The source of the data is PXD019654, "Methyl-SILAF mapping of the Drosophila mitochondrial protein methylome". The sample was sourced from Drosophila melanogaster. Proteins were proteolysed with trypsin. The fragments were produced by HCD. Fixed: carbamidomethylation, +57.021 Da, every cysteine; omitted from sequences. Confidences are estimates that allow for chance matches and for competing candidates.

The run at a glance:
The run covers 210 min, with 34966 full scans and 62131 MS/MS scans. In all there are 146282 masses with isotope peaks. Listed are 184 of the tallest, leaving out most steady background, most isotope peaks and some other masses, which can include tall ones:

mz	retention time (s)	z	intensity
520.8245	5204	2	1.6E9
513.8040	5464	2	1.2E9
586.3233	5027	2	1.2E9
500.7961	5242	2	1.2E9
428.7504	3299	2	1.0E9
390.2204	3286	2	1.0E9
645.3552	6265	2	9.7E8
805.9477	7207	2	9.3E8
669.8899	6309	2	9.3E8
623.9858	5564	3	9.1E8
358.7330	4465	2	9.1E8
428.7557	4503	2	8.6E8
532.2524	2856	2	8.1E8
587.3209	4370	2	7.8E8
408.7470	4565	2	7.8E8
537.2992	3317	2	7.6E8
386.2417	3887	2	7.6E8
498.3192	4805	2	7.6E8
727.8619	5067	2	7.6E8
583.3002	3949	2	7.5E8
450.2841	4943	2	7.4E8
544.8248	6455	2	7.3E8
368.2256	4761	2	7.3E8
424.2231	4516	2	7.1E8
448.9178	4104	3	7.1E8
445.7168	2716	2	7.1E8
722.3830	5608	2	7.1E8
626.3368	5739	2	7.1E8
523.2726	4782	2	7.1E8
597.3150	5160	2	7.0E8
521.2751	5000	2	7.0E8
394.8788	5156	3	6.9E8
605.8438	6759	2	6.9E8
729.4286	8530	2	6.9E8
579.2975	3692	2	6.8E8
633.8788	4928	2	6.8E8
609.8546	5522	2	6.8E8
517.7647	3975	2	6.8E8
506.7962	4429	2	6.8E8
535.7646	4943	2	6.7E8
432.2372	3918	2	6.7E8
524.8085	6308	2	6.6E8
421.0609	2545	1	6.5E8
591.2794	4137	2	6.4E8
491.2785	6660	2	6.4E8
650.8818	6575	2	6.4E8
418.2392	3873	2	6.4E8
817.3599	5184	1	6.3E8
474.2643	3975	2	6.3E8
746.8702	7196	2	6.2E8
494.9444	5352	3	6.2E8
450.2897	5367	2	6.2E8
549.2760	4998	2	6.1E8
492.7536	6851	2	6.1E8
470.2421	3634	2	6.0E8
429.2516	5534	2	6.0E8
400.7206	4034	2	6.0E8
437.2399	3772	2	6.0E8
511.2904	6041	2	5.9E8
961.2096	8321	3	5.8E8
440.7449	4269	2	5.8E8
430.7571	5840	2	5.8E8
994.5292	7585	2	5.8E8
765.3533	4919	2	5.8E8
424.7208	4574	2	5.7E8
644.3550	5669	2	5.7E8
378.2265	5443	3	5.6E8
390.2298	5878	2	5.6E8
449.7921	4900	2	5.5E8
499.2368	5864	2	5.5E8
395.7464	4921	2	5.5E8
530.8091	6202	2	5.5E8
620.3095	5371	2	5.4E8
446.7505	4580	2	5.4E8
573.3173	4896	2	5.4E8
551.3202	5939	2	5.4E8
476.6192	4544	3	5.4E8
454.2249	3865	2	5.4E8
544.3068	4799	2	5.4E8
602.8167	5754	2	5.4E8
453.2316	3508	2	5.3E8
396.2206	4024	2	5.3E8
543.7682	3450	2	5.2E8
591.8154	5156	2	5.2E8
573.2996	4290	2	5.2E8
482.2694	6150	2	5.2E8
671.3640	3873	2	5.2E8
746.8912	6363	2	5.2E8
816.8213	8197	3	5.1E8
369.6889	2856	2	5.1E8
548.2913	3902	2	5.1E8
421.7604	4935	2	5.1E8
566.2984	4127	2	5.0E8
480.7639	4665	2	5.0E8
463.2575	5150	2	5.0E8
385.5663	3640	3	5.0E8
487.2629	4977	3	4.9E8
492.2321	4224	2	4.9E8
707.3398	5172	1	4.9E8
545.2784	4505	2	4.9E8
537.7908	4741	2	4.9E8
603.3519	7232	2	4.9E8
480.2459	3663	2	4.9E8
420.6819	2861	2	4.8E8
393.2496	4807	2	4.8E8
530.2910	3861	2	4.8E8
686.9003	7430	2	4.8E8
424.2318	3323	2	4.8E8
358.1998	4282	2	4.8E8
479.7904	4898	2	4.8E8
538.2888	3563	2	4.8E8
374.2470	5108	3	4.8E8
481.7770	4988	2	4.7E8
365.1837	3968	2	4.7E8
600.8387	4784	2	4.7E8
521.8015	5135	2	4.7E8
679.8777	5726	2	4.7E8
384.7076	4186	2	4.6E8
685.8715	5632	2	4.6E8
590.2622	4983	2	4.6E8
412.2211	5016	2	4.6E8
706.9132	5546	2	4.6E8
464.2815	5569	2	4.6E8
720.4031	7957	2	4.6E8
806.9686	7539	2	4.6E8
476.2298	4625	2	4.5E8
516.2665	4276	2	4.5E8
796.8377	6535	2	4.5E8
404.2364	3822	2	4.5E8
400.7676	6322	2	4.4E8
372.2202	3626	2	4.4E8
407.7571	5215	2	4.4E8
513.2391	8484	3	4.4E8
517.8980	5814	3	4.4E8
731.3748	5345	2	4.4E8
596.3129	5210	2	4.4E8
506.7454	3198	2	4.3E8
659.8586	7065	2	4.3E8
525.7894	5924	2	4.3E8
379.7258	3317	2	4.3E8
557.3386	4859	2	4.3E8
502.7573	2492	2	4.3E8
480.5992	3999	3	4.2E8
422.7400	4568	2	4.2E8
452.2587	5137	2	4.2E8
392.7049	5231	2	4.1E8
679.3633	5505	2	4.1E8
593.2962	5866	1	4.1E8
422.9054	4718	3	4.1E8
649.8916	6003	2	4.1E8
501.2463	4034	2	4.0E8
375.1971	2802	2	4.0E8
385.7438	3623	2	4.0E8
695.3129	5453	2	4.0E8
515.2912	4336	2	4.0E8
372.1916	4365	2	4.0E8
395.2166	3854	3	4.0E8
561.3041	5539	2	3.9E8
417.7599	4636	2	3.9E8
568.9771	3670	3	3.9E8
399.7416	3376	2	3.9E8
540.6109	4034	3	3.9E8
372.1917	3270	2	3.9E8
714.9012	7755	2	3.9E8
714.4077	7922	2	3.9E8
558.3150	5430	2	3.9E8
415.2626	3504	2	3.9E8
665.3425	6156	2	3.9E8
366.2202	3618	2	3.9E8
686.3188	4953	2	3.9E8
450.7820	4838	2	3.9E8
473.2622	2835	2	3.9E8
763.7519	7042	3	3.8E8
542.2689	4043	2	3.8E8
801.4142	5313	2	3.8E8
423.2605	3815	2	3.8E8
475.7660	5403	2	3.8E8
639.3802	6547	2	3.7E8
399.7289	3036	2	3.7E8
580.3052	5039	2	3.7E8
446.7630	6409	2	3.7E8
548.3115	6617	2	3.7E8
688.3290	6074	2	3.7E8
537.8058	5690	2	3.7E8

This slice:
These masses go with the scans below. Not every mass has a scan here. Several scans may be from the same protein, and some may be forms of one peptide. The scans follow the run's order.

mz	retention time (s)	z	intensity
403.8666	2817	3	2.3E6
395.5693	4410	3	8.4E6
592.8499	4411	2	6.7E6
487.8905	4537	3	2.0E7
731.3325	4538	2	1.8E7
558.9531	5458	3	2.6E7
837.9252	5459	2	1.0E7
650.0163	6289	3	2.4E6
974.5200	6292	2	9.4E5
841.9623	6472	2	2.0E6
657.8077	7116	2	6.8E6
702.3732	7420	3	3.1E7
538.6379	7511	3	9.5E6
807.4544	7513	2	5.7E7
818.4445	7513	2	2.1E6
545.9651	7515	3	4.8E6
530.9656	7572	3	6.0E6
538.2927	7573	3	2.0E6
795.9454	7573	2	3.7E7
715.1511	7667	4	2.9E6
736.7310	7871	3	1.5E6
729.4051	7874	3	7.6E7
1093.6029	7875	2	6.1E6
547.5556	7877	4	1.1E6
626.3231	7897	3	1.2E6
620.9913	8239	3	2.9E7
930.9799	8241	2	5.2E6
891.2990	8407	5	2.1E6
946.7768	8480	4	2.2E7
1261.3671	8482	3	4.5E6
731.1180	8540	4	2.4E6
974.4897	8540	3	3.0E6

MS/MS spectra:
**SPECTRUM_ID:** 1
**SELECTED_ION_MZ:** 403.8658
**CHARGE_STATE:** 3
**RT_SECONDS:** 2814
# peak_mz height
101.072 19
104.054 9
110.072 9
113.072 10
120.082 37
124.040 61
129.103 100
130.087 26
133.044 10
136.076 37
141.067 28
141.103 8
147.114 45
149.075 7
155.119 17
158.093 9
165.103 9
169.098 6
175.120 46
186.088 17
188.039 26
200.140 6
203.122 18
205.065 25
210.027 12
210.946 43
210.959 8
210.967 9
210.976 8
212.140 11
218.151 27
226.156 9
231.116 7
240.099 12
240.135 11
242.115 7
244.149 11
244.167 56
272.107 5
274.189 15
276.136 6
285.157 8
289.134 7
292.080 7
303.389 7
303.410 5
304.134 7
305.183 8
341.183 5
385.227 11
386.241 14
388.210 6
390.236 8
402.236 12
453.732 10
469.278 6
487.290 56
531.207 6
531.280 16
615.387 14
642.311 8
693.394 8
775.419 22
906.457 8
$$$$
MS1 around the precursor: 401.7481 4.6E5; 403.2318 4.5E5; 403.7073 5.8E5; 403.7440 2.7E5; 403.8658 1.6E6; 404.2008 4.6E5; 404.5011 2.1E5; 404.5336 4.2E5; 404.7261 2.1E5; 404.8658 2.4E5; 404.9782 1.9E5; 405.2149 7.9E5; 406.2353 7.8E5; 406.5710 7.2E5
Peak labels: 147.114 [y1 +K], 390.236 [y4 +GSV], 487.290 [y5 +P], 244.149 [y5^2+], 615.387 [y6 +K], 775.419 [y7 +C], 388.210 [y7^2+], 906.457 [y8 +M], 453.732 [y8^2+], 205.065 [b2 +GM[+15.9949]], 304.134 [b3 +V], 129.103 [y1-H2O], 130.087 [y1-NH3], 469.278 [y5-H2O], 141.067 [b2-CH4SO], 240.135 [b3-CH4SO], 531.207 [b5-CH4SO], 276.136 [a3], 242.115 [PGS internal], 341.183 [PGSV internal], 104.054 [immonium M], 133.044 [immonium C(cam)]
First choice: GM[+15.9949]VMCKPGSVK
Estimated confidence: 99%
From: Elongation factor Tu (mEFTu1, A1Z9E3)

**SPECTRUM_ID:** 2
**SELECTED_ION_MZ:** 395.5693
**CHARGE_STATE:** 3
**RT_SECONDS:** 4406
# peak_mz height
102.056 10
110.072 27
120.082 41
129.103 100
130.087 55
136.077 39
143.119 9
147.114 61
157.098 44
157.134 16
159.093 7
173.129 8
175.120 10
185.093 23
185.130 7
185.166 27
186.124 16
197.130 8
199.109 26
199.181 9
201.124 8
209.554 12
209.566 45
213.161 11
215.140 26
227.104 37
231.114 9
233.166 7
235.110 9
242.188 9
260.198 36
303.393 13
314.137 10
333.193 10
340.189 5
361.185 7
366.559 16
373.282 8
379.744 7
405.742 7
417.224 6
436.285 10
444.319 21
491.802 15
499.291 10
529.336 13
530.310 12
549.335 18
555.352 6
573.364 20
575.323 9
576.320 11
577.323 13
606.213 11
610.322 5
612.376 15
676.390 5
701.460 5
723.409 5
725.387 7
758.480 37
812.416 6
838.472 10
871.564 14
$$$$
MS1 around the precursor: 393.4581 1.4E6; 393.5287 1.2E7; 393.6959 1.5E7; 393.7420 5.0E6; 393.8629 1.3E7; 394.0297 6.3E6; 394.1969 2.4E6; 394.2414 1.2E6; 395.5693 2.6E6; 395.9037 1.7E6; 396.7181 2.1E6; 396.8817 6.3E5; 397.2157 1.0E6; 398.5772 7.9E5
Peak labels: 147.114 [y1 +K], 260.198 [y2 +L], 373.282 [y3 +I], 444.319 [y4 +A], 573.364 [y5 +E], 701.460 [y6 +K], 758.480 [y7 +G], 379.744 [y7^2+], 871.564 [y8 +I], 436.285 [y8^2+], 549.335 [y10^2+ +PE], 366.559 [y10^3+], 185.093 [b2 +SP], 314.137 [b3 +E], 812.416 [b8], 129.103 [y1-H2O], 130.087 [y1-NH3], 242.188 [y2-H2O], 555.352 [y5-H2O], 491.802 [y9-H2O^2+], 157.098 [a2], 340.189 [PEI internal], 102.056 [immonium E]
First choice: SPEIGKEAILK
Estimated confidence: 99%
From: Elongation factor Tu (mEFTu1, A1Z9E3)

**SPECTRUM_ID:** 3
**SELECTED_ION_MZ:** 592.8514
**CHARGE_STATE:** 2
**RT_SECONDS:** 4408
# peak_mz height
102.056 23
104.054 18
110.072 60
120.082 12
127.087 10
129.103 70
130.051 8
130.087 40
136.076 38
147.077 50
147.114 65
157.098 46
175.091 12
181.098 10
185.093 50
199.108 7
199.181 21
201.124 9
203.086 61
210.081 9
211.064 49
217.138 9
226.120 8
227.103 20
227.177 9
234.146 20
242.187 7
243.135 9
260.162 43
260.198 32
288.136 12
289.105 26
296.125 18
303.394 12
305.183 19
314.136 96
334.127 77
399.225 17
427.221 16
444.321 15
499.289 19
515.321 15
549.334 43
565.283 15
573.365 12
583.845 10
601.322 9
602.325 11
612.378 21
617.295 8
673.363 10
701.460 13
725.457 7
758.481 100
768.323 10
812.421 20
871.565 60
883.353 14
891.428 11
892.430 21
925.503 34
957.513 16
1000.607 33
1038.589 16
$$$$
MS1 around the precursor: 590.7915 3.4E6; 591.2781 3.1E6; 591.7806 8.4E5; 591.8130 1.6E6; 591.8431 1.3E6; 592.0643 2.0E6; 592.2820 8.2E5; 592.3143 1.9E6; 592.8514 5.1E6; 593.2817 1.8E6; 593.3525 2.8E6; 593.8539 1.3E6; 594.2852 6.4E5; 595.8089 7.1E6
The same neutral mass as scan 2, in a different charge state and at about the same time. The peaks in common include that scan's y1, y2, y4, y5, y6, y7, y8 and y10^2+.
Peak labels: 147.114 [y1 +K], 260.198 [y2 +L], 444.321 [y4 +AI], 573.365 [y5 +E], 701.460 [y6 +K], 758.481 [y7 +G], 871.565 [y8 +I], 1000.607 [y9 +E], 549.334 [y10^2+ +P], 185.093 [b2 +SP], 314.136 [b3 +E], 427.221 [b4 +I], 812.421 [b8], 925.503 [b9 +I], 1038.589 [b10 +L], 129.103 [y1-H2O], 130.087 [y1-NH3], 242.187 [y2-H2O], 296.125 [b3-H2O], 157.098 [a2], 399.225 [a4], 583.845 [p-H2O^2+], 199.108 [PE-CO internal], 199.181 [IL-CO internal], 227.103 [PE internal], 227.177 [IL internal], 243.135 [EI internal], 102.056 [immonium E]
First choice: SPEIGKEAILK
Estimated confidence: 99%
From: Elongation factor Tu (mEFTu1, A1Z9E3)

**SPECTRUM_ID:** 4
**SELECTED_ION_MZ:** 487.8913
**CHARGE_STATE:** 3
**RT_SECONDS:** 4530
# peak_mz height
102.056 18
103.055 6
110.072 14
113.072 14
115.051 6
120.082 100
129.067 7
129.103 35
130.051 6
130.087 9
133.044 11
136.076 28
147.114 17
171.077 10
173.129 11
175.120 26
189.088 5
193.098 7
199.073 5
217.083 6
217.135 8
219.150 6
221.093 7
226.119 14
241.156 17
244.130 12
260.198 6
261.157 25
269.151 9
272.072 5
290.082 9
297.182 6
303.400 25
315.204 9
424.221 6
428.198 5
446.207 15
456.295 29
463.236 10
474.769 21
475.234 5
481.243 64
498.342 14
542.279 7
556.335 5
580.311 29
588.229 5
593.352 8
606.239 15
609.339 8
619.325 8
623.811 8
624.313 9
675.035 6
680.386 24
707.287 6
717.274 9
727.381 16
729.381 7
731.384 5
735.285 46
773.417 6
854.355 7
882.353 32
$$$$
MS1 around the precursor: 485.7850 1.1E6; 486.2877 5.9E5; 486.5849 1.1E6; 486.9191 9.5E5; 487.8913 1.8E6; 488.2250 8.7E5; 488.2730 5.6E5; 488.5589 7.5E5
Peak labels: 147.114 [y1 +K], 261.157 [y2 +N], 424.221 [y3 +Y], 481.243 [y4 +G], 580.311 [y5 +V], 727.381 [y6 +F], 446.207 [b4], 606.239 [b5 +C], 735.285 [b6 +E], 882.353 [b7 +F], 129.103 [y1-H2O], 130.087 [y1-NH3], 244.130 [y2-NH3], 463.236 [y4-H2O], 428.198 [b4-H2O], 588.229 [b5-H2O], 717.274 [b6-H2O], 707.287 [a6], 854.355 [a7], 193.098 [GY-CO internal], 221.093 [GY internal], 272.072 [EC-H2O internal], 290.082 [EC internal], 102.056 [immonium E], 120.082 [immonium F], 133.044 [immonium C(cam)], 136.076 [immonium Y]
First choice: KGMECEFVGYNK
Estimated confidence: 99%
From: Elongation factor Tu (mEFTu1, A1Z9E3)

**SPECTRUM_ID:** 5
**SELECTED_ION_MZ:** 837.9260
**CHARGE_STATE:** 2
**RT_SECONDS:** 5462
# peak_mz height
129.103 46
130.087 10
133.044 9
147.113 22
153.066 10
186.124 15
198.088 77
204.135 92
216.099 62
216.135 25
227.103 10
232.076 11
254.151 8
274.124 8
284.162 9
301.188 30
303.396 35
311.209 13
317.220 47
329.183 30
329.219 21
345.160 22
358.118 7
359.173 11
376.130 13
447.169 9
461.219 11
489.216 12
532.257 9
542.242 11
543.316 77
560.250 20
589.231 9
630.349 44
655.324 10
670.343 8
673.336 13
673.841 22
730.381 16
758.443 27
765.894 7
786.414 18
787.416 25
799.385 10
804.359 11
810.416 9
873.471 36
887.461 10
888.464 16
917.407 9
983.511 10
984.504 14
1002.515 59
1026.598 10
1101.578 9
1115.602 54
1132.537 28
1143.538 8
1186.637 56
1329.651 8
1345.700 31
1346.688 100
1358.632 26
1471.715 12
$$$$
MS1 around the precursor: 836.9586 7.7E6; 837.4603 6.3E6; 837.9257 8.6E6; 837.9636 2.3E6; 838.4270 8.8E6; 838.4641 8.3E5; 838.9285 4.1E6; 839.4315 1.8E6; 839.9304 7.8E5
Peak labels: 147.113 [y1 +K], 204.135 [y2 +G], 317.220 [y3 +I], 543.316 [y5 +PE], 630.349 [y6 +S], 758.443 [y7 +K], 873.471 [y8 +D], 1002.515 [y9 +E], 1115.602 [y10 +L], 1186.637 [y11 +A], 673.841 [y12^2+ +C], 730.381 [y13^2+ +L], 765.894 [y14^2+ +A], 216.099 [b3 +GSA], 329.183 [b4 +L], 489.216 [b5 +C], 560.250 [b6 +A], 673.336 [b7 +L], 917.407 [b9 +ED], 1132.537 [b11 +KS], 1358.632 [b13 +PE], 1471.715 [b14 +I], 129.103 [y1-H2O], 130.087 [y1-NH3], 186.124 [y2-H2O], 984.504 [y9-H2O], 1329.651 [y12-NH3], 198.088 [b3-H2O], 542.242 [b6-H2O], 655.324 [b7-H2O], 301.188 [a4], 461.219 [a5], 532.257 [a6], 216.135 [KS internal], 227.103 [PE internal], 232.076 [CA internal], 274.124 [LC internal], 345.160 [ALC internal], 133.044 [immonium C(cam)]
First choice: GSALCALEDKSPEIGK
Estimated confidence: 99%
From: Elongation factor Tu (mEFTu1, A1Z9E3)

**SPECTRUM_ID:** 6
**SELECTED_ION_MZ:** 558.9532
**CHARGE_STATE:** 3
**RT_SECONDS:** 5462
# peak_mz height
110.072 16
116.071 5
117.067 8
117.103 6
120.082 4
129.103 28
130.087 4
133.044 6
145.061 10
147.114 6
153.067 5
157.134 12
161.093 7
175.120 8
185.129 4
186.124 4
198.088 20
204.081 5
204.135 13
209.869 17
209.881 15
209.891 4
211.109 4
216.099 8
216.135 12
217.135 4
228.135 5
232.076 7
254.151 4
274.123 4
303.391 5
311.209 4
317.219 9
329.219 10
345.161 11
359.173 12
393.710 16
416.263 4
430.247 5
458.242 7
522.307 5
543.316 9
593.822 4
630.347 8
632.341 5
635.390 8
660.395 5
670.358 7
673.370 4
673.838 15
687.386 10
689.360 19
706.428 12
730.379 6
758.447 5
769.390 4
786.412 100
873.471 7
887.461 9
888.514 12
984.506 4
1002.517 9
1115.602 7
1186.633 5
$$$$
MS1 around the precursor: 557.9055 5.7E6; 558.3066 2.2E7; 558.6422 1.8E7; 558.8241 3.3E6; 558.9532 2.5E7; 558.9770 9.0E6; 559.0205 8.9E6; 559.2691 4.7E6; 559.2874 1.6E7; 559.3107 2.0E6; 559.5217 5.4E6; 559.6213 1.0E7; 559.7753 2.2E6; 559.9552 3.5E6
The same neutral mass as scan 5, in a different charge state and at about the same time. Shared peaks include scan 5's y6, y7, y8, y9, y10, y11, y12^2+ and y13^2+.
Peak labels: 147.114 [y1 +K], 204.135 [y2 +G], 317.219 [y3 +I], 543.316 [y5 +PE], 630.347 [y6 +S], 758.447 [y7 +K], 873.471 [y8 +D], 1002.517 [y9 +E], 1115.602 [y10 +L], 1186.633 [y11 +A], 593.822 [y11^2+], 673.838 [y12^2+ +C], 730.379 [y13^2+ +L], 145.061 [b2 +GS], 216.099 [b3 +A], 129.103 [y1-H2O], 130.087 [y1-NH3], 186.124 [y2-H2O], 984.506 [y9-H2O], 198.088 [b3-H2O], 117.067 [a2], 345.161 [ALC internal], 458.242 [LCAL internal], 133.044 [immonium C(cam)]
First choice: GSALCALEDKSPEIGK
Estimated confidence: 99%
From: Elongation factor Tu (mEFTu1, A1Z9E3)
Another precursor seems to contribute: SKIPFNVTPGSEQIR (3+), giving 175.120 [y1], 216.135 [b2], 329.219 [b3], 416.263 [y3], 632.341 [y5], 687.386 [b6], 689.360 [y6], 786.412 [y7], 887.461 [y8]

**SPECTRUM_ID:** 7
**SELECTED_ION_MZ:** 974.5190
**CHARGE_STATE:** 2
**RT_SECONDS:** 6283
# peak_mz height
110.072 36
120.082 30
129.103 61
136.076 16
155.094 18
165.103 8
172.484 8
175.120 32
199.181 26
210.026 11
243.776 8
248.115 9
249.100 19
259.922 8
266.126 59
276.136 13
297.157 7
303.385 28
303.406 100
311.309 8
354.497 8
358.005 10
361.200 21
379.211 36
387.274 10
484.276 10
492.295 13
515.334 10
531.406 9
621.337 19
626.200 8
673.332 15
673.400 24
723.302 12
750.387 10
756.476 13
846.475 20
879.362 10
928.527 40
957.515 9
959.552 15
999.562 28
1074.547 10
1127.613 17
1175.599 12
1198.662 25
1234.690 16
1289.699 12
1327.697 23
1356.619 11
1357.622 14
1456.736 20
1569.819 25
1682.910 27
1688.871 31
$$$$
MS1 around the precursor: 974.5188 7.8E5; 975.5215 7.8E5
Peak labels: 175.120 [y1 +R], 387.274 [y3 +LV], 515.334 [y5 +GA], 756.476 [y7 +QL], 928.527 [y9 +GD], 999.562 [y10 +A], 1127.613 [y11 +Q], 1198.662 [y12 +A], 1327.697 [y13 +E], 1456.736 [y14 +E], 1569.819 [y15 +L], 1682.910 [y16 +I], 266.126 [b2 +HQ], 379.211 [b3 +I], 492.295 [b4 +L], 621.337 [b5 +E], 750.387 [b6 +E], 248.115 [b2-H2O], 249.100 [b2-NH3], 361.200 [b3-H2O], 484.276 [QILE internal], 110.072 [immonium H]
First choice: HQILEEAQAGDQLGALVR
Estimated confidence: 99%
From: Elongation factor Tu (mEFTu1, A1Z9E3)

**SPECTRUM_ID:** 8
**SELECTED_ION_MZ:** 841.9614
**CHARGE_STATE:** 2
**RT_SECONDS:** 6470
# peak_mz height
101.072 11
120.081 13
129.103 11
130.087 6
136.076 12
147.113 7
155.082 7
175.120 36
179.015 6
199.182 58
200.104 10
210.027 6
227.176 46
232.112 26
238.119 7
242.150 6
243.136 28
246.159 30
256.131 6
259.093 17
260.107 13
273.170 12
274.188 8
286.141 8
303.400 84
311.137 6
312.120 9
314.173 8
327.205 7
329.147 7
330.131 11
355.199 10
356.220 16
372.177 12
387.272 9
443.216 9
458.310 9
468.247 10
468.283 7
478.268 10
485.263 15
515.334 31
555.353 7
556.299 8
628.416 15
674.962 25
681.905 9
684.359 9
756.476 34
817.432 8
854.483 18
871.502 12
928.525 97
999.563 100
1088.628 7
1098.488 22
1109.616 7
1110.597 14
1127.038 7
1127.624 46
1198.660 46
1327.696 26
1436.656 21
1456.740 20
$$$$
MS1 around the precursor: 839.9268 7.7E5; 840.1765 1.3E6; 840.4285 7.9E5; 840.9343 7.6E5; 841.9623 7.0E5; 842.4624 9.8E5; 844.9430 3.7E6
Compared with scan 7, the neutral mass is about 265.12 Da lighter. Recurring here: that scan's y5, y7, y9, y10, y11, y12, y13 and y14. Shifted by that mass: scan 7's b4 to 227.176 (b2 here), b5 to 356.220 (b3 here), b6 to 485.263 (b4 here).
Peak labels: 175.120 [y1 +R], 274.188 [y2 +V], 387.272 [y3 +L], 458.310 [y4 +A], 515.334 [y5 +G], 628.416 [y6 +L], 756.476 [y7 +Q], 871.502 [y8 +D], 928.525 [y9 +G], 999.563 [y10 +A], 1127.624 [y11 +Q], 1198.660 [y12 +A], 1327.696 [y13 +E], 1456.740 [y14 +E], 227.176 [b2 +IL], 356.220 [b3 +E], 485.263 [b4 +E], 556.299 [b5 +A], 684.359 [b6 +Q], 854.483 [y8-NH3], 1109.616 [y11-H2O], 1110.597 [y11-NH3], 199.182 [a2], 200.104 [AQ internal], 242.150 [QL internal], 243.136 [LE internal], 259.093 [EE internal], 311.137 [EAQ-H2O internal], 312.120 [EEA-H2O internal], 329.147 [EAQ internal], 330.131 [EEA internal], 372.177 [LEE internal], 443.216 [LEEA internal], 101.072 [immonium Q]
First choice: ILEEAQAGDQLGALVR
Estimated confidence: 99%
From: Elongation factor Tu (mEFTu1, A1Z9E3)

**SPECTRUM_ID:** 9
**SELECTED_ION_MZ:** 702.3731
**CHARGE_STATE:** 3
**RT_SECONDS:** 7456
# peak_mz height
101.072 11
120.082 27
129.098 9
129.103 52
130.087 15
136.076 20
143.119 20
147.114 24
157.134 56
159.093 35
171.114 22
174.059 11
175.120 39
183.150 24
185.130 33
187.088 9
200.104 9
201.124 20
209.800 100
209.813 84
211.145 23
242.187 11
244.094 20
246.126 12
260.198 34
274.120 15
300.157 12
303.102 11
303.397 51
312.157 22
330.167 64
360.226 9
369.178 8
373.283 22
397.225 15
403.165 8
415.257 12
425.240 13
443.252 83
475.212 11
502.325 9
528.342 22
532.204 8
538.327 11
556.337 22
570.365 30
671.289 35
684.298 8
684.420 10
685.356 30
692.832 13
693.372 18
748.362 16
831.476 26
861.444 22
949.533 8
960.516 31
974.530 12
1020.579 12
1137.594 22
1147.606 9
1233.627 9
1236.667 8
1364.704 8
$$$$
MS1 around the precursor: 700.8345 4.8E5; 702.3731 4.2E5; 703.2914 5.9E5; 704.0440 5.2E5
Peak labels: 175.120 [y1 +R], 748.362 [y7], 861.444 [y8 +L], 974.530 [y9 +I], 1137.594 [y10 +Y], 1236.667 [y11 +V], 185.130 [b2 +AL], 300.157 [b3 +D], 157.134 [a2], 101.072 [immonium Q], 136.076 [immonium Y]
First choice: ALDQLEAQVYILSKDEGGR
Estimated confidence: 99%
From: Elongation factor Tu (mEFTu1, A1Z9E3)

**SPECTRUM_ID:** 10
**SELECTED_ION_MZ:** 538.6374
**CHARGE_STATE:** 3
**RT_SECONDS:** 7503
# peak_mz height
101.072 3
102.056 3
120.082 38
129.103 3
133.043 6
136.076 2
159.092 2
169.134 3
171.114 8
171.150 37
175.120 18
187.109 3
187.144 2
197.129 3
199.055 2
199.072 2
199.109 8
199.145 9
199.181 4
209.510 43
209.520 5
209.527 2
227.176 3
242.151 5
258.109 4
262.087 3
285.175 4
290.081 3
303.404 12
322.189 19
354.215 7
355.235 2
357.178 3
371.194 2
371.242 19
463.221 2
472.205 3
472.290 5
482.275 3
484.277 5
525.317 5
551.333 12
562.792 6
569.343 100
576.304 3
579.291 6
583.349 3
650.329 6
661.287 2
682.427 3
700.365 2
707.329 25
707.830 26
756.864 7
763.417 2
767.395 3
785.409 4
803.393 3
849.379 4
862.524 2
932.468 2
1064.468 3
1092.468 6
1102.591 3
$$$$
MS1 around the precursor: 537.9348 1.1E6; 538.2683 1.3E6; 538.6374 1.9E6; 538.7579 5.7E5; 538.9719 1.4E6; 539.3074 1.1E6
Peak labels: 175.120 [y1 +R], 371.242 [y3 +PV], 472.290 [y4 +T], 569.343 [y5 +P], 285.175 [y5^2+], 682.427 [y6 +I], 227.176 [b2 +LL], 355.235 [b3 +Q], 484.277 [b4 +E], 583.349 [b5 +V], 785.409 [b7 +DS], 932.468 [b8 +F], 354.215 [y3-NH3], 551.333 [y5-H2O], 767.395 [b7-H2O], 199.181 [a2], 169.134 [PV-CO internal], 171.114 [PT-CO internal], 197.129 [PV internal], 199.109 [PT internal], 242.151 [LQ internal], 258.109 [QE internal], 357.178 [QEV internal], 371.194 [LQE internal], 463.221 [DSFI internal], 472.205 [QEVD internal], 101.072 [immonium Q], 102.056 [immonium E], 120.082 [immonium F]
First choice: LLQEVDSFIPTPVR
Estimated confidence: 99%
From: Elongation factor Tu (mEFTu1, A1Z9E3)

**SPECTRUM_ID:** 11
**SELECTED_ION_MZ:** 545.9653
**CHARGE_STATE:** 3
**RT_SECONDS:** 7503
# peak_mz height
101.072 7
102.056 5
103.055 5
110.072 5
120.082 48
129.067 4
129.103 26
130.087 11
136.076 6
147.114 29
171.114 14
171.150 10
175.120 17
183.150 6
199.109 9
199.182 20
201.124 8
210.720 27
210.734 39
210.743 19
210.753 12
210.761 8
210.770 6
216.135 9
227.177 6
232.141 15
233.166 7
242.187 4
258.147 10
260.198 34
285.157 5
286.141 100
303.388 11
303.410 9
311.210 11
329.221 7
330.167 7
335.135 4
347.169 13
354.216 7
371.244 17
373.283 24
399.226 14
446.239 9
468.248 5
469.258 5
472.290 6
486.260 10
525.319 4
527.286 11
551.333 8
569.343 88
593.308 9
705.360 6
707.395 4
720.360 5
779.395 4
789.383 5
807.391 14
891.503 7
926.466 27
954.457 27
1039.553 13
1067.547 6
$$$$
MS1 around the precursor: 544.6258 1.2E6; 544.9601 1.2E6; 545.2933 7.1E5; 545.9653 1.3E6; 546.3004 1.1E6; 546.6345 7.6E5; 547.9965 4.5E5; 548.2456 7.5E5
Relative to scan 10, this peptide measures about 21.98 Da heavier. Shared peaks include scan 10's b2, y1, y3, y4 and y5. Shifted by that mass: scan 10's b7 to 807.391, b8 to 954.457.
Peak labels: 175.120 [y1 +R], 371.244 [y3 +PV], 472.290 [y4 +T], 569.343 [y5 +P], 705.360 [y12^2+], 227.177 [b2 +LL], 720.360 [b6], 807.391 [b7 +S], 954.457 [b8 +F], 1067.547 [b9 +I], 354.216 [y3-NH3], 551.333 [y5-H2O], 789.383 [b7-H2O], 199.182 [a2], 779.395 [a7], 926.466 [a8], 1039.553 [a9], 101.072 [immonium Q], 120.082 [immonium F]
First choice: LLQEVDSFIPTPVR and a sodium ion in place of a proton (+21.982 Da), position not fixed by the fragments
Estimated confidence: 90%
From: Elongation factor Tu (mEFTu1, A1Z9E3)

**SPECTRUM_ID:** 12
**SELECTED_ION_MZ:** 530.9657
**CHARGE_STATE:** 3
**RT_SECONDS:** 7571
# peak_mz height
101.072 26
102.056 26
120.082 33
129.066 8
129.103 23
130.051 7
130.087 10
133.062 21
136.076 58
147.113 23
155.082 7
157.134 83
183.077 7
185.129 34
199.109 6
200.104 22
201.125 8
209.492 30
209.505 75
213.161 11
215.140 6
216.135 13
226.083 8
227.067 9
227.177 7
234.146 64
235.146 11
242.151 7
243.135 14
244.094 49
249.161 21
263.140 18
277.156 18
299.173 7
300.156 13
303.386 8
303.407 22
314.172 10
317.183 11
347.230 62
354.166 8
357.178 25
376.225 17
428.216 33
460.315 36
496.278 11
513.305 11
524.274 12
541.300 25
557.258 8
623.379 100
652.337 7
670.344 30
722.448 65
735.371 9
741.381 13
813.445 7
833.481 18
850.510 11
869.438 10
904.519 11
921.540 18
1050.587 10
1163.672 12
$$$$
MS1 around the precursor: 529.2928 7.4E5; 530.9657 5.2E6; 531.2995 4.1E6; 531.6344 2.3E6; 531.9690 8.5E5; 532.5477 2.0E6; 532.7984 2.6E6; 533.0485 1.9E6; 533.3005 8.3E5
Relative to scan 9, the neutral mass is about 514.22 Da lighter. Shared peaks include that scan's b2 and b3. Moved by the same mass: scan 9's y7 to 234.146 (y2 here), y8 to 347.230 (y3 here), y9 to 460.315 (y4 here), y10 to 623.379 (y5 here), y11 to 722.448 (y6 here).
Peak labels: 147.113 [y1 +K], 234.146 [y2 +S], 347.230 [y3 +L], 460.315 [y4 +I], 623.379 [y5 +Y], 722.448 [y6 +V], 850.510 [y7 +Q], 921.540 [y8 +A], 1050.587 [y9 +E], 1163.672 [y10 +L], 185.129 [b2 +AL], 300.156 [b3 +D], 428.216 [b4 +Q], 541.300 [b5 +L], 670.344 [b6 +E], 741.381 [b7 +A], 869.438 [b8 +Q], 129.103 [y1-H2O], 130.087 [y1-NH3], 216.135 [y2-H2O], 833.481 [y7-NH3], 904.519 [y8-NH3], 524.274 [b5-NH3], 652.337 [b6-H2O], 157.134 [a2], 513.305 [a5], 200.104 [AQ internal], 201.125 [LS internal], 215.140 [LE-CO internal], 227.177 [IL internal], 235.146 [VY-CO internal], 242.151 [QL internal], 243.135 [LE internal], 244.094 [DQ internal], 249.161 [YI-CO internal], 263.140 [VY internal], 277.156 [YI internal], 299.173 [AQV internal], 314.172 [LEA internal], 357.178 [LDQ internal], 376.225 [VYI internal], 101.072 [immonium Q], 102.056 [immonium E], 136.076 [immonium Y]
First choice: ALDQLEAQVYILSK
Estimated confidence: 99%
From: Elongation factor Tu (mEFTu1, A1Z9E3)

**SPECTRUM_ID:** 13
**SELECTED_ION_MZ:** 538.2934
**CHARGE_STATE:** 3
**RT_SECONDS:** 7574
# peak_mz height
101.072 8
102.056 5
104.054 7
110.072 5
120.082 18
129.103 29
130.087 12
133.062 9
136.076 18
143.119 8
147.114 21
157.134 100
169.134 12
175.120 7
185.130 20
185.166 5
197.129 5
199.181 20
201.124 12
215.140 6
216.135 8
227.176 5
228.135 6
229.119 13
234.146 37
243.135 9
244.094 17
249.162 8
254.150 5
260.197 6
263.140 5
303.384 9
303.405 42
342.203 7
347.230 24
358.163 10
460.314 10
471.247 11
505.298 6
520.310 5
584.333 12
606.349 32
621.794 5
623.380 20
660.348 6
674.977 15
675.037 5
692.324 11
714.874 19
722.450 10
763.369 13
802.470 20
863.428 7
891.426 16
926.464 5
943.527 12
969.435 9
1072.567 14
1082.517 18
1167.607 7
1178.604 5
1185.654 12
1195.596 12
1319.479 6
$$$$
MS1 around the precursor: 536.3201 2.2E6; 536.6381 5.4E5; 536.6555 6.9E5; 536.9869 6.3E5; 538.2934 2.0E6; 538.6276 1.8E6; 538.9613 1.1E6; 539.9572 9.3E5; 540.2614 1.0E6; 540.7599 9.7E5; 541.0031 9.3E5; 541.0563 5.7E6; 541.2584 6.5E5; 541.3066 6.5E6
Relative to scan 12, this peptide measures about 21.98 Da heavier. Shared peaks include that scan's b2, y1, y2, y3, y4, y5 and y6. Shifted by that mass: that scan's b6 to 692.324, b7 to 763.369, b8 to 891.426, y9 to 1072.567, y10 to 1185.654.
Peak labels: 147.114 [y1 +K], 234.146 [y2 +S], 347.230 [y3 +L], 460.314 [y4 +I], 623.380 [y5 +Y], 722.450 [y6 +V], 1072.567 [y9 +E[+21.9819]AQ], 1185.654 [y10 +L], 714.874 [y12^2+ +DQ], 185.130 [b2 +AL], 692.324 [b6], 763.369 [b7 +A], 891.426 [b8 +Q], 129.103 [y1-H2O], 130.087 [y1-NH3], 216.135 [y2-H2O], 606.349 [y5-NH3], 584.333 [y10-H2O^2+], 157.134 [a2], 863.428 [a8], 199.181 [IL-CO internal], 201.124 [LS internal], 227.176 [IL internal], 228.135 [QV internal], 229.119 [LD internal], 244.094 [DQ internal], 263.140 [VY internal], 101.072 [immonium Q], 136.076 [immonium Y]
First choice: ALDQLEAQVYILSK plus a sodium ion in place of a proton (+21.982 Da), site not determined
Estimated confidence: 90%
From: Elongation factor Tu (mEFTu1, A1Z9E3)

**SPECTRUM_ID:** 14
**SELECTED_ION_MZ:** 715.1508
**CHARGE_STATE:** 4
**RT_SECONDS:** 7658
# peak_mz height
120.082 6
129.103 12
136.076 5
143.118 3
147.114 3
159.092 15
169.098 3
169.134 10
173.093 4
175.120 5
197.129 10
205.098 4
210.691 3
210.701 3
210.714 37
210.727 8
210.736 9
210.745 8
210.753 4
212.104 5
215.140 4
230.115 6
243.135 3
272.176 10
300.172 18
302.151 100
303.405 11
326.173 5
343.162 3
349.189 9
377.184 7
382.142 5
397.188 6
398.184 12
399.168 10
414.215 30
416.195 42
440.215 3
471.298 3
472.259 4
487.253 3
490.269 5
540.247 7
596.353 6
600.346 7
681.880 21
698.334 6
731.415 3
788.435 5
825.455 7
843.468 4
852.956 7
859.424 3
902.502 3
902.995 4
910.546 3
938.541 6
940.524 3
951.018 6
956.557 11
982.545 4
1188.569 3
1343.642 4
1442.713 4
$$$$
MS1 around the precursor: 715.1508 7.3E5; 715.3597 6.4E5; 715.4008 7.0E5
Peak labels: 175.120 [y1 +R], 600.346 [y12^2+], 681.880 [y13^2+ +Y], 731.415 [y14^2+ +V], 788.435 [y15^2+ +N], 852.956 [y16^2+ +E], 951.018 [y18^2+ +PV], 243.135 [b2 +EL], 843.468 [b7], 956.557 [b8 +L], 982.545 [y10-NH3], 825.455 [b7-H2O], 938.541 [b8-H2O], 215.140 [a2], 120.082 [immonium F], 136.076 [immonium Y]
First choice: ELDKPFLLPVENVYSIPGRGTVVTGR selected as M+1
Estimated confidence: 90%
From: Elongation factor Tu (mEFTu1, A1Z9E3)

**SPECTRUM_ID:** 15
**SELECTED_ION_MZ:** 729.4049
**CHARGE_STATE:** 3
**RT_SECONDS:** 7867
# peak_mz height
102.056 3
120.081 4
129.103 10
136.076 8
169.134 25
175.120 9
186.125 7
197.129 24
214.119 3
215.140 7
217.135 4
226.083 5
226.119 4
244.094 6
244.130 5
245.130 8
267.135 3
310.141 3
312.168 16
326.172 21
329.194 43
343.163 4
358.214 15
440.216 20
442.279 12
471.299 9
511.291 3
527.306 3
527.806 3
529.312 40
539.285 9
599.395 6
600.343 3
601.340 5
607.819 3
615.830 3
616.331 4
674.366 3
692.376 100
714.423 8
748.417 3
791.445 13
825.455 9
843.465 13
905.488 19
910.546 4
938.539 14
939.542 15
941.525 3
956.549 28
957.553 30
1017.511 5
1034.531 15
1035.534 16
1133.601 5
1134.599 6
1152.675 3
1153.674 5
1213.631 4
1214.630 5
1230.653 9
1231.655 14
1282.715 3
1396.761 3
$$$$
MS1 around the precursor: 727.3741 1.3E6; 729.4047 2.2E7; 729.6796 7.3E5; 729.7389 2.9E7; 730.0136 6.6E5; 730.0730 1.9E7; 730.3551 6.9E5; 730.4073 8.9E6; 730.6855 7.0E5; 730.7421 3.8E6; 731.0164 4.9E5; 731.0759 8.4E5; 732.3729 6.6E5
Peak labels: 175.120 [y1 +R], 329.194 [y3 +PG], 442.279 [y4 +I], 529.312 [y5 +S], 692.376 [y6 +Y], 791.445 [y7 +V], 905.488 [y8 +N], 1034.531 [y9 +E], 1133.601 [y10 +V], 1230.653 [y11 +P], 615.830 [y11^2+], 843.465 [b7], 956.549 [b8 +L], 527.306 [b9^2+ +P], 1152.675 [b10 +V], 312.168 [y3-NH3], 674.366 [y6-H2O], 1017.511 [y9-NH3], 1213.631 [y11-NH3], 825.455 [b7-H2O], 938.539 [b8-H2O], 102.056 [a1], 215.140 [a2], 169.134 [PV-CO internal], 186.125 [NV-CO internal], 197.129 [PV internal], 214.119 [NV internal], 217.135 [PF-CO internal], 226.083 [EN-H2O internal], 244.094 [EN internal], 244.130 [DK internal], 245.130 [PF internal], 326.172 [PVE internal], 343.163 [VEN internal], 358.214 [PFL internal], 440.216 [PVEN internal], 471.299 [PFLL internal], 539.285 [PVENV internal], 120.081 [immonium F], 136.076 [immonium Y], 527.806 [b9^2+ 13C], 939.542 [b8-H2O 13C], 957.553 [b8 13C], 1035.534 [y9 13C], 1134.599 [y10 13C], 1214.630 [y11-NH3 13C], 1231.655 [y11 13C]
First choice: ELDKPFLLPVENVYSIPGR
Estimated confidence: 99%
From: Elongation factor Tu (mEFTu1, A1Z9E3)

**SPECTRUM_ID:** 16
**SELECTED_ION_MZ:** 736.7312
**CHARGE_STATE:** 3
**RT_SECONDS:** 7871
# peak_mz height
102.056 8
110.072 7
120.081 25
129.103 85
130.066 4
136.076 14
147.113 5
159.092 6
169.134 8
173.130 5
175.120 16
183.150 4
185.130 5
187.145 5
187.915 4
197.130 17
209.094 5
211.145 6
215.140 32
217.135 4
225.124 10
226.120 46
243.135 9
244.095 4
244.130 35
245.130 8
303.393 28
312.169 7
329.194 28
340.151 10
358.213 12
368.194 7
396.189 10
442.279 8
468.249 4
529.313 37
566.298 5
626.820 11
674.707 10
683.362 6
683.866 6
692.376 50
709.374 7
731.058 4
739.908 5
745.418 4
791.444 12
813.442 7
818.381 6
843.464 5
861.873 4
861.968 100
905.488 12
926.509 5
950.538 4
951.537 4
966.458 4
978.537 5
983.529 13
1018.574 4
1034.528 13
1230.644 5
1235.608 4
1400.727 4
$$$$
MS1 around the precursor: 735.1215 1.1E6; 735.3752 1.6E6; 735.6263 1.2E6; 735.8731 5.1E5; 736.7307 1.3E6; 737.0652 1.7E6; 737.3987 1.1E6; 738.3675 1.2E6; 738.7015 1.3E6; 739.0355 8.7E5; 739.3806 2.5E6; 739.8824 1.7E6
Peak labels: no assignments
First choice: unassigned

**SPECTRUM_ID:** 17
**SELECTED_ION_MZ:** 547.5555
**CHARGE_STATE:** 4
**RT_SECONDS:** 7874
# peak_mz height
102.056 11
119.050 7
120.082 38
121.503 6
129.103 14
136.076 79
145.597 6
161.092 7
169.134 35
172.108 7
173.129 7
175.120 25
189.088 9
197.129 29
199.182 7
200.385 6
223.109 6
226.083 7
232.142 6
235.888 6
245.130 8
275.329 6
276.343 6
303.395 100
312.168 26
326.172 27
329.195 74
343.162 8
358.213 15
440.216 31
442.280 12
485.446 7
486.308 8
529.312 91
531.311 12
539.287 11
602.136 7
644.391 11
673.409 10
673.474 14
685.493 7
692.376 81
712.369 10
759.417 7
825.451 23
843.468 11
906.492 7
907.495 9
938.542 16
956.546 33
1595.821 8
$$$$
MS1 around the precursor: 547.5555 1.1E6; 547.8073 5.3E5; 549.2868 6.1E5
Peak labels: 175.120 [y1 +R], 232.142 [y2 +G], 329.195 [y3 +P], 442.280 [y4 +I], 529.312 [y5 +S], 692.376 [y6 +Y], 843.468 [b7], 956.546 [b8 +L], 312.168 [y3-NH3], 712.369 [b6-H2O], 825.451 [b7-H2O], 938.542 [b8-H2O], 102.056 [a1], 169.134 [PV-CO internal], 197.129 [PV internal], 245.130 [PF internal], 326.172 [PVE internal], 343.162 [VEN internal], 358.213 [PFL internal], 440.216 [PVEN internal], 486.308 [KPFL internal], 539.287 [PVENV internal], 120.082 [immonium F], 136.076 [immonium Y]
First choice: ELDKPFLLPVENVYSIPGR selected as M+1
Estimated confidence: 90%
From: Elongation factor Tu (mEFTu1, A1Z9E3)

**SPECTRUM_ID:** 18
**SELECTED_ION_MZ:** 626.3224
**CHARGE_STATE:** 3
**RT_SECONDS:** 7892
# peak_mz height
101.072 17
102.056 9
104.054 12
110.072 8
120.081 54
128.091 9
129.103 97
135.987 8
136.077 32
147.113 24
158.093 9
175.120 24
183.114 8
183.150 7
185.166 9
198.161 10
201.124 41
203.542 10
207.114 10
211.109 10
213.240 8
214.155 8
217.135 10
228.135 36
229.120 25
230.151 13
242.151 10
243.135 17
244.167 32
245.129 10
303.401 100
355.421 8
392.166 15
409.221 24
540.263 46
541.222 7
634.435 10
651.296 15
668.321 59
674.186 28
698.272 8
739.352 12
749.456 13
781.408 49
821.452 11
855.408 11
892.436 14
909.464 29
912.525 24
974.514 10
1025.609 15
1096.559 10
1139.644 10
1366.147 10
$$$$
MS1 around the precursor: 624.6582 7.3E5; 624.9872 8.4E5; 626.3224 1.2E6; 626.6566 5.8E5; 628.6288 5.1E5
Peak labels: 175.120 [y1 +R], 409.221 [y3 +FS], 540.263 [y4 +M], 668.321 [y5 +Q], 781.408 [y6 +L], 909.464 [y7 +Q], 230.151 [b2 +TK], 855.408 [b7], 1096.559 [b9 +IQ], 158.093 [y1-NH3], 651.296 [y5-NH3], 892.436 [y7-NH3], 392.166 [PFM[+15.9949] internal], 739.352 [PFM[+15.9949]SFI internal], 101.072 [immonium Q], 104.054 [immonium M], 120.081 [immonium F]
First choice: TKPFM[+15.9949]SFIQLQMFSR
Estimated confidence: 99%
From: Elongation factor Tu (mEFTu1, A1Z9E3)

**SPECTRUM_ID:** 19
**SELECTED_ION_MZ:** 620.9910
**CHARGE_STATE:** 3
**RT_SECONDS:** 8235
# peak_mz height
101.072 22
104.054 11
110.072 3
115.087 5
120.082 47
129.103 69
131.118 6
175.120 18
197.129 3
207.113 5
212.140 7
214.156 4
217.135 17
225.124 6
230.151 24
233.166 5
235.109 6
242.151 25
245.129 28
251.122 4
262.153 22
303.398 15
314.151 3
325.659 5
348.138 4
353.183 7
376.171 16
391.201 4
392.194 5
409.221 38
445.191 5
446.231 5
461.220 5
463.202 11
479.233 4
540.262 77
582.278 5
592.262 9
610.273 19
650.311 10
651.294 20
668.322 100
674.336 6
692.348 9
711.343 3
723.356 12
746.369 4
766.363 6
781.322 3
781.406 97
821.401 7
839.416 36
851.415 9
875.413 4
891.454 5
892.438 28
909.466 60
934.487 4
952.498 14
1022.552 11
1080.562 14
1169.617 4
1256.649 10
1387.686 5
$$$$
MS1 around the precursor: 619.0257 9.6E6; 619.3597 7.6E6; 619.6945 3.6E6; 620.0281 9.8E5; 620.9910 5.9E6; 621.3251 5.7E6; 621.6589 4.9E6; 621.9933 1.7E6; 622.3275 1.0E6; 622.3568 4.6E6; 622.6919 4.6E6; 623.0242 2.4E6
Against scan 18, this peptide measures about 15.99 Da lighter. Shared peaks include that scan's b2, y1, y3, y4, y5, y6 and y7. Moved by the same mass: that scan's b7 to 839.416, b9 to 1080.562.
Peak labels: 175.120 [y1 +R], 262.153 [y2 +S], 409.221 [y3 +F], 540.262 [y4 +M], 668.322 [y5 +Q], 781.406 [y6 +L], 909.466 [y7 +Q], 1022.552 [y8 +I], 1169.617 [y9 +F], 1256.649 [y10 +S], 1387.686 [y11 +M], 230.151 [b2 +TK], 692.348 [b6], 839.416 [b7 +F], 952.498 [b8 +I], 1080.562 [b9 +Q], 392.194 [y3-NH3], 650.311 [y5-H2O], 651.294 [y5-NH3], 325.659 [y5-H2O^2+], 891.454 [y7-H2O], 892.438 [y7-NH3], 446.231 [y7-H2O^2+], 212.140 [b2-H2O], 674.336 [b6-H2O], 821.401 [b7-H2O], 934.487 [b8-H2O], 207.113 [SF-CO internal], 214.156 [IQ-CO internal], 217.135 [PF-CO internal], 235.109 [SF internal], 242.151 [IQ internal], 245.129 [PF internal], 376.171 [PFM internal], 463.202 [PFMS internal], 479.233 [MSFI internal], 610.273 [PFMSF internal], 723.356 [PFMSFI internal], 101.072 [immonium Q], 104.054 [immonium M], 120.082 [immonium F]
First choice: TKPFMSFIQLQMFSR
Estimated confidence: 98%
From: Elongation factor Tu (mEFTu1, A1Z9E3)

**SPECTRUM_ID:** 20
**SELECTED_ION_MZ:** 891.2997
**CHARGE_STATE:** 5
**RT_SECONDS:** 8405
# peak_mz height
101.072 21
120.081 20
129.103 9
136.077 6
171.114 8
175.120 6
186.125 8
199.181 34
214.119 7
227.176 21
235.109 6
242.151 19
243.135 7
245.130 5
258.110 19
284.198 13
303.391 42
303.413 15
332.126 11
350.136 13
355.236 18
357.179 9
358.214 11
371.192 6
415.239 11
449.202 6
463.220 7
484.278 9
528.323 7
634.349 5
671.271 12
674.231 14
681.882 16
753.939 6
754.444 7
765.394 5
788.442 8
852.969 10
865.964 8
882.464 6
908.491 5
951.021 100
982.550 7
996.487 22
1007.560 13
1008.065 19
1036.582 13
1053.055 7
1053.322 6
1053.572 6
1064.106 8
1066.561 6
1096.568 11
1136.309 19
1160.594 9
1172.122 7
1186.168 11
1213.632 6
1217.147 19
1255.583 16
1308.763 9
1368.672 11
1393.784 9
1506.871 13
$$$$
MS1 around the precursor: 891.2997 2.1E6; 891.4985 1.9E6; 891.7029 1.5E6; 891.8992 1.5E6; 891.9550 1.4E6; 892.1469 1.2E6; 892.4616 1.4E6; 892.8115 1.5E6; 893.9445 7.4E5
Peak labels: 175.120 [y1 +R], 681.882 [y13^2+], 788.442 [y15^2+ +NV], 951.021 [y18^2+ +PVE], 634.349 [y18^3+], 1007.560 [y19^2+ +L], 1064.106 [y20^2+ +L], 1186.168 [y22^2+ +PF], 1136.309 [y31^3+], 227.176 [b2 +LL], 355.236 [b3 +Q], 484.278 [b4 +E], 982.550 [y10-NH3], 199.181 [a2], 332.126 [DSF-H2O internal], 350.136 [DSF internal], 357.179 [QEV internal], 358.214 [FIP internal], 371.192 [LQE internal], 449.202 [VDSF internal], 463.220 [DSFI internal], 101.072 [immonium Q], 120.081 [immonium F], 136.077 [immonium Y], 1008.065 [y19^2+ 13C]
First choice: LLQEVDSFIPTPVRELDKPFLLPVENVYSIPGRGTVVTGR selected as M+1
Estimated confidence: 90%
From: Elongation factor Tu (mEFTu1, A1Z9E3)

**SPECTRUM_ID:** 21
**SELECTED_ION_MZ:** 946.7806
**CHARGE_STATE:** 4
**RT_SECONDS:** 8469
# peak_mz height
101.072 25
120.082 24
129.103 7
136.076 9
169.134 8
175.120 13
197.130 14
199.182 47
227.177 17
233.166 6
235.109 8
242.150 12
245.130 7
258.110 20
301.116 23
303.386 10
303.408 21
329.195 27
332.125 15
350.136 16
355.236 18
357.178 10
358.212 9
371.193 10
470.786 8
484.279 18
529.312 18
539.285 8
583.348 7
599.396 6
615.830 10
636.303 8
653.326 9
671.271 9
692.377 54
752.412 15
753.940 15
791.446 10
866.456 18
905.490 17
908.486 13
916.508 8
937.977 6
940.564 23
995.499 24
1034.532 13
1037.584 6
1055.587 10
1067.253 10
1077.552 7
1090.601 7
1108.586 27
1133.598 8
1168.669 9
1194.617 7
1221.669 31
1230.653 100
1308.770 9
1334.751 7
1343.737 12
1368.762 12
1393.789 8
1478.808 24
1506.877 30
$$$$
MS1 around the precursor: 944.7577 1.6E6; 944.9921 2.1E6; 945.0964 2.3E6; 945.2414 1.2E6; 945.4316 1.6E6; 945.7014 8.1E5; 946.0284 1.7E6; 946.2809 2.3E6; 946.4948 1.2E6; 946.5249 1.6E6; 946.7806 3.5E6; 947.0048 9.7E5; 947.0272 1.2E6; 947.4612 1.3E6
Peak labels: 175.120 [y1 +R], 329.195 [y3 +PG], 529.312 [y5 +SI], 692.377 [y6 +Y], 791.446 [y7 +V], 905.490 [y8 +N], 1034.532 [y9 +E], 1133.598 [y10 +V], 1230.653 [y11 +P], 615.830 [y11^2+], 1343.737 [y12 +L], 1368.762 [y24^2+], 227.177 [b2 +LL], 355.236 [b3 +Q], 484.279 [b4 +E], 583.348 [b5 +V], 199.182 [a2], 169.134 [PV-CO internal], 197.130 [PV internal], 235.109 [SF internal], 242.150 [LQ internal], 245.130 [PF internal], 258.110 [QE internal], 332.125 [DSF-H2O internal], 350.136 [DSF internal], 357.178 [QEV internal], 358.212 [FIP internal], 371.193 [LQE internal], 539.285 [PVENV internal], 101.072 [immonium Q], 120.082 [immonium F], 136.076 [immonium Y]
First choice: LLQEVDSFIPTPVRELDKPFLLPVENVYSIPGR selected as M+3
Estimated confidence: 90%
From: Elongation factor Tu (mEFTu1, A1Z9E3)

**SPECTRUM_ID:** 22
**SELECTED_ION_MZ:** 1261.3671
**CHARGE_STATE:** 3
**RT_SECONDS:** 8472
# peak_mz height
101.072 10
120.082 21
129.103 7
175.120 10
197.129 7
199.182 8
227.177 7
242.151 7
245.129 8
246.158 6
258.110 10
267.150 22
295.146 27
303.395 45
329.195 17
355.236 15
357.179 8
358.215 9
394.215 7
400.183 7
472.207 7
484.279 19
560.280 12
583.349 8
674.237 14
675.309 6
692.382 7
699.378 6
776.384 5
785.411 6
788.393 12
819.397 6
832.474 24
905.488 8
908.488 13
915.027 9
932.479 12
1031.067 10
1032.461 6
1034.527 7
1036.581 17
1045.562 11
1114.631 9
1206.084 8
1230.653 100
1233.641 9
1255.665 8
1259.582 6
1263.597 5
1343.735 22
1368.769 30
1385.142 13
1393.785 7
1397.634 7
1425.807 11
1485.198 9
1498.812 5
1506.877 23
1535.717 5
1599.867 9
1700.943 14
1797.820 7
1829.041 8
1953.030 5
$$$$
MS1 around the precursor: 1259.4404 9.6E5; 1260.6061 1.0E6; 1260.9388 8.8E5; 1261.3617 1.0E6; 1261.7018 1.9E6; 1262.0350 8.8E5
Peak labels: 175.120 [y1 +R], 329.195 [y3 +PG], 692.382 [y6 +YSI], 905.488 [y8 +NV], 1034.527 [y9 +E], 1230.653 [y11 +PV], 1343.735 [y12 +L], 1700.943 [y15 +PFL], 1829.041 [y16 +K], 915.027 [y16^2+], 1368.769 [y24^2+], 1599.867 [y28^2+], 227.177 [b2 +LL], 355.236 [b3 +Q], 484.279 [b4 +E], 583.349 [b5 +V], 785.411 [b7 +DS], 932.479 [b8 +F], 1045.562 [b9 +I], 1953.030 [b17], 199.182 [a2], 197.129 [PV internal], 242.151 [LQ internal], 245.129 [PF internal], 258.110 [QE internal], 357.179 [QEV internal], 358.215 [FIP internal], 472.207 [QEVD internal], 101.072 [immonium Q], 120.082 [immonium F]
First choice: LLQEVDSFIPTPVRELDKPFLLPVENVYSIPGR selected as M+1
Estimated confidence: 99%
From: Elongation factor Tu (mEFTu1, A1Z9E3)

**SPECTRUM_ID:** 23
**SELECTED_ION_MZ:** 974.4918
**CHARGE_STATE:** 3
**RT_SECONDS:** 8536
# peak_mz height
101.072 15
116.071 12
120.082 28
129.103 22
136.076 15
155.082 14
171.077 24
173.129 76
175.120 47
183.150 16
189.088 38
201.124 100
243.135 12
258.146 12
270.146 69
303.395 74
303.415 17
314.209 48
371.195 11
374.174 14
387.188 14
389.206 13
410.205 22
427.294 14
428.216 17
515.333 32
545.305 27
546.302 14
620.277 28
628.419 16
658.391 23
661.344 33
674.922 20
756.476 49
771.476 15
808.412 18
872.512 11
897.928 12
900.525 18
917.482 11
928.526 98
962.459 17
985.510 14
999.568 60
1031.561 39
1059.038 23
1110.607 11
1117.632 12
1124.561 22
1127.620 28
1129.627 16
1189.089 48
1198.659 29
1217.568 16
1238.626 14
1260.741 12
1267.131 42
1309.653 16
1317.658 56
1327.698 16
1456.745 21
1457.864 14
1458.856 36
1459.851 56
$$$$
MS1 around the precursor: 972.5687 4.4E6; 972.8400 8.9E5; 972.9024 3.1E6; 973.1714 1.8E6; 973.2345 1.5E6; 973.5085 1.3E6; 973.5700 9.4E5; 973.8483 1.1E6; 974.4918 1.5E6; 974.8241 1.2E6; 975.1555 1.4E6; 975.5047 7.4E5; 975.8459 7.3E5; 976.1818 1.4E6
Against scan 7, the neutral mass is about 973.43 Da heavier. Shared peaks include scan 7's y1, y5, y7, y9, y10, y11, y12 and y13.
Peak labels: 175.120 [y1 +R], 515.333 [y5], 628.419 [y6 +L], 756.476 [y7 +Q], 928.526 [y9 +GD], 999.568 [y10 +A], 1127.620 [y11 +Q], 1198.659 [y12 +A], 1327.698 [y13 +E], 985.510 [y18^2+], 1059.038 [y19^2+ +F], 1124.561 [y20^2+ +M], 1189.089 [y21^2+ +E], 1238.626 [y22^2+ +V], 1267.131 [y23^2+ +G], 1317.658 [y24^2+ +T], 189.088 [b2 +ST], 389.206 [b4 +VT], 1217.568 [b11], 897.928 [b16^2+], 1110.607 [y11-NH3], 171.077 [b2-H2O], 270.146 [b3-H2O], 371.195 [b4-H2O], 428.216 [b5-H2O], 173.129 [TV-CO internal], 201.124 [TV internal], 258.146 [VTG internal], 387.188 [TGVE internal], 101.072 [immonium Q], 120.082 [immonium F]
First choice: STVTGVEMFHQILEEAQAGDQLGALVR with a sodium ion in place of a proton (+21.982 Da) (unlocalised)
Estimated confidence: 90%
From: Elongation factor Tu (mEFTu1, A1Z9E3)

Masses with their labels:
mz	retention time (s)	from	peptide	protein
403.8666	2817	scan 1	GM[+15.9949]VMCKPGSVK	mEFTu1
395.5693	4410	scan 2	SPEIGKEAILK	mEFTu1
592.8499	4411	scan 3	SPEIGKEAILK	mEFTu1
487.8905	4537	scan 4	KGMECEFVGYNK	mEFTu1
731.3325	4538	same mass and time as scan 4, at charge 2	KGMECEFVGYNK	mEFTu1
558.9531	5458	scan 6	GSALCALEDKSPEIGK	mEFTu1
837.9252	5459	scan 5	GSALCALEDKSPEIGK	mEFTu1
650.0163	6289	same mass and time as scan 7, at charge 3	HQILEEAQAGDQLGALVR	mEFTu1
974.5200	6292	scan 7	HQILEEAQAGDQLGALVR	mEFTu1
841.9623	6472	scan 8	ILEEAQAGDQLGALVR	mEFTu1
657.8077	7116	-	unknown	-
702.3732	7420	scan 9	ALDQLEAQVYILSKDEGGR	mEFTu1
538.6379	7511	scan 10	LLQEVDSFIPTPVR	mEFTu1
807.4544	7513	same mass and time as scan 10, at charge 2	LLQEVDSFIPTPVR	mEFTu1
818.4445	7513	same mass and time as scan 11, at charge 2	LLQEVDSFIPTPVR with a sodium ion in place of a proton (+21.982 Da); the site is not settled	mEFTu1
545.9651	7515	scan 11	LLQEVDSFIPTPVR, carrying a sodium ion in place of a proton (+21.982 Da) at an undetermined site	mEFTu1
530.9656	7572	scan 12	ALDQLEAQVYILSK	mEFTu1
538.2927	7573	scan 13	ALDQLEAQVYILSK and a sodium ion in place of a proton (+21.982 Da), position not fixed by the fragments	mEFTu1
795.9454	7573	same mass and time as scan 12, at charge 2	ALDQLEAQVYILSK	mEFTu1
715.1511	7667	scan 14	ELDKPFLLPVENVYSIPGRGTVVTGR selected as M+1	mEFTu1
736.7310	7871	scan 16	unknown	-
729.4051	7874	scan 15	ELDKPFLLPVENVYSIPGR	mEFTu1
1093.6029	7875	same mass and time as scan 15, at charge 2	ELDKPFLLPVENVYSIPGR	mEFTu1
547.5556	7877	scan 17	ELDKPFLLPVENVYSIPGR selected as M+1	mEFTu1
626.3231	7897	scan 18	TKPFM[+15.9949]SFIQLQMFSR	mEFTu1
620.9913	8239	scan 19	TKPFMSFIQLQMFSR	mEFTu1
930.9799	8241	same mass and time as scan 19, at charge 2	TKPFMSFIQLQMFSR	mEFTu1
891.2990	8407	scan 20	LLQEVDSFIPTPVRELDKPFLLPVENVYSIPGRGTVVTGR selected as M+1	mEFTu1
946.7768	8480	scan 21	LLQEVDSFIPTPVRELDKPFLLPVENVYSIPGR selected as M+3	mEFTu1
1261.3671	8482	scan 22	LLQEVDSFIPTPVRELDKPFLLPVENVYSIPGR selected as M+1	mEFTu1
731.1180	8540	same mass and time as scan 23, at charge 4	STVTGVEMFHQILEEAQAGDQLGALVR with a sodium ion in place of a proton (+21.982 Da) (unlocalised)	mEFTu1
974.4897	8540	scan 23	STVTGVEMFHQILEEAQAGDQLGALVR + a sodium ion in place of a proton (+21.982 Da) (site open)	mEFTu1

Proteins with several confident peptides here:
- Scans 1, 2, 3, 4, 5, 6, 7, 8, 9, 10, 11, 12, 13, 14, 15, 17, 18, 19, 20, 21, 22 and 23: 15 peptides of Elongation factor Tu (mEFTu1, A1Z9E3). These scans cover residues 242-302, 310-321, 325-351 and 361-405 of its 489 residues.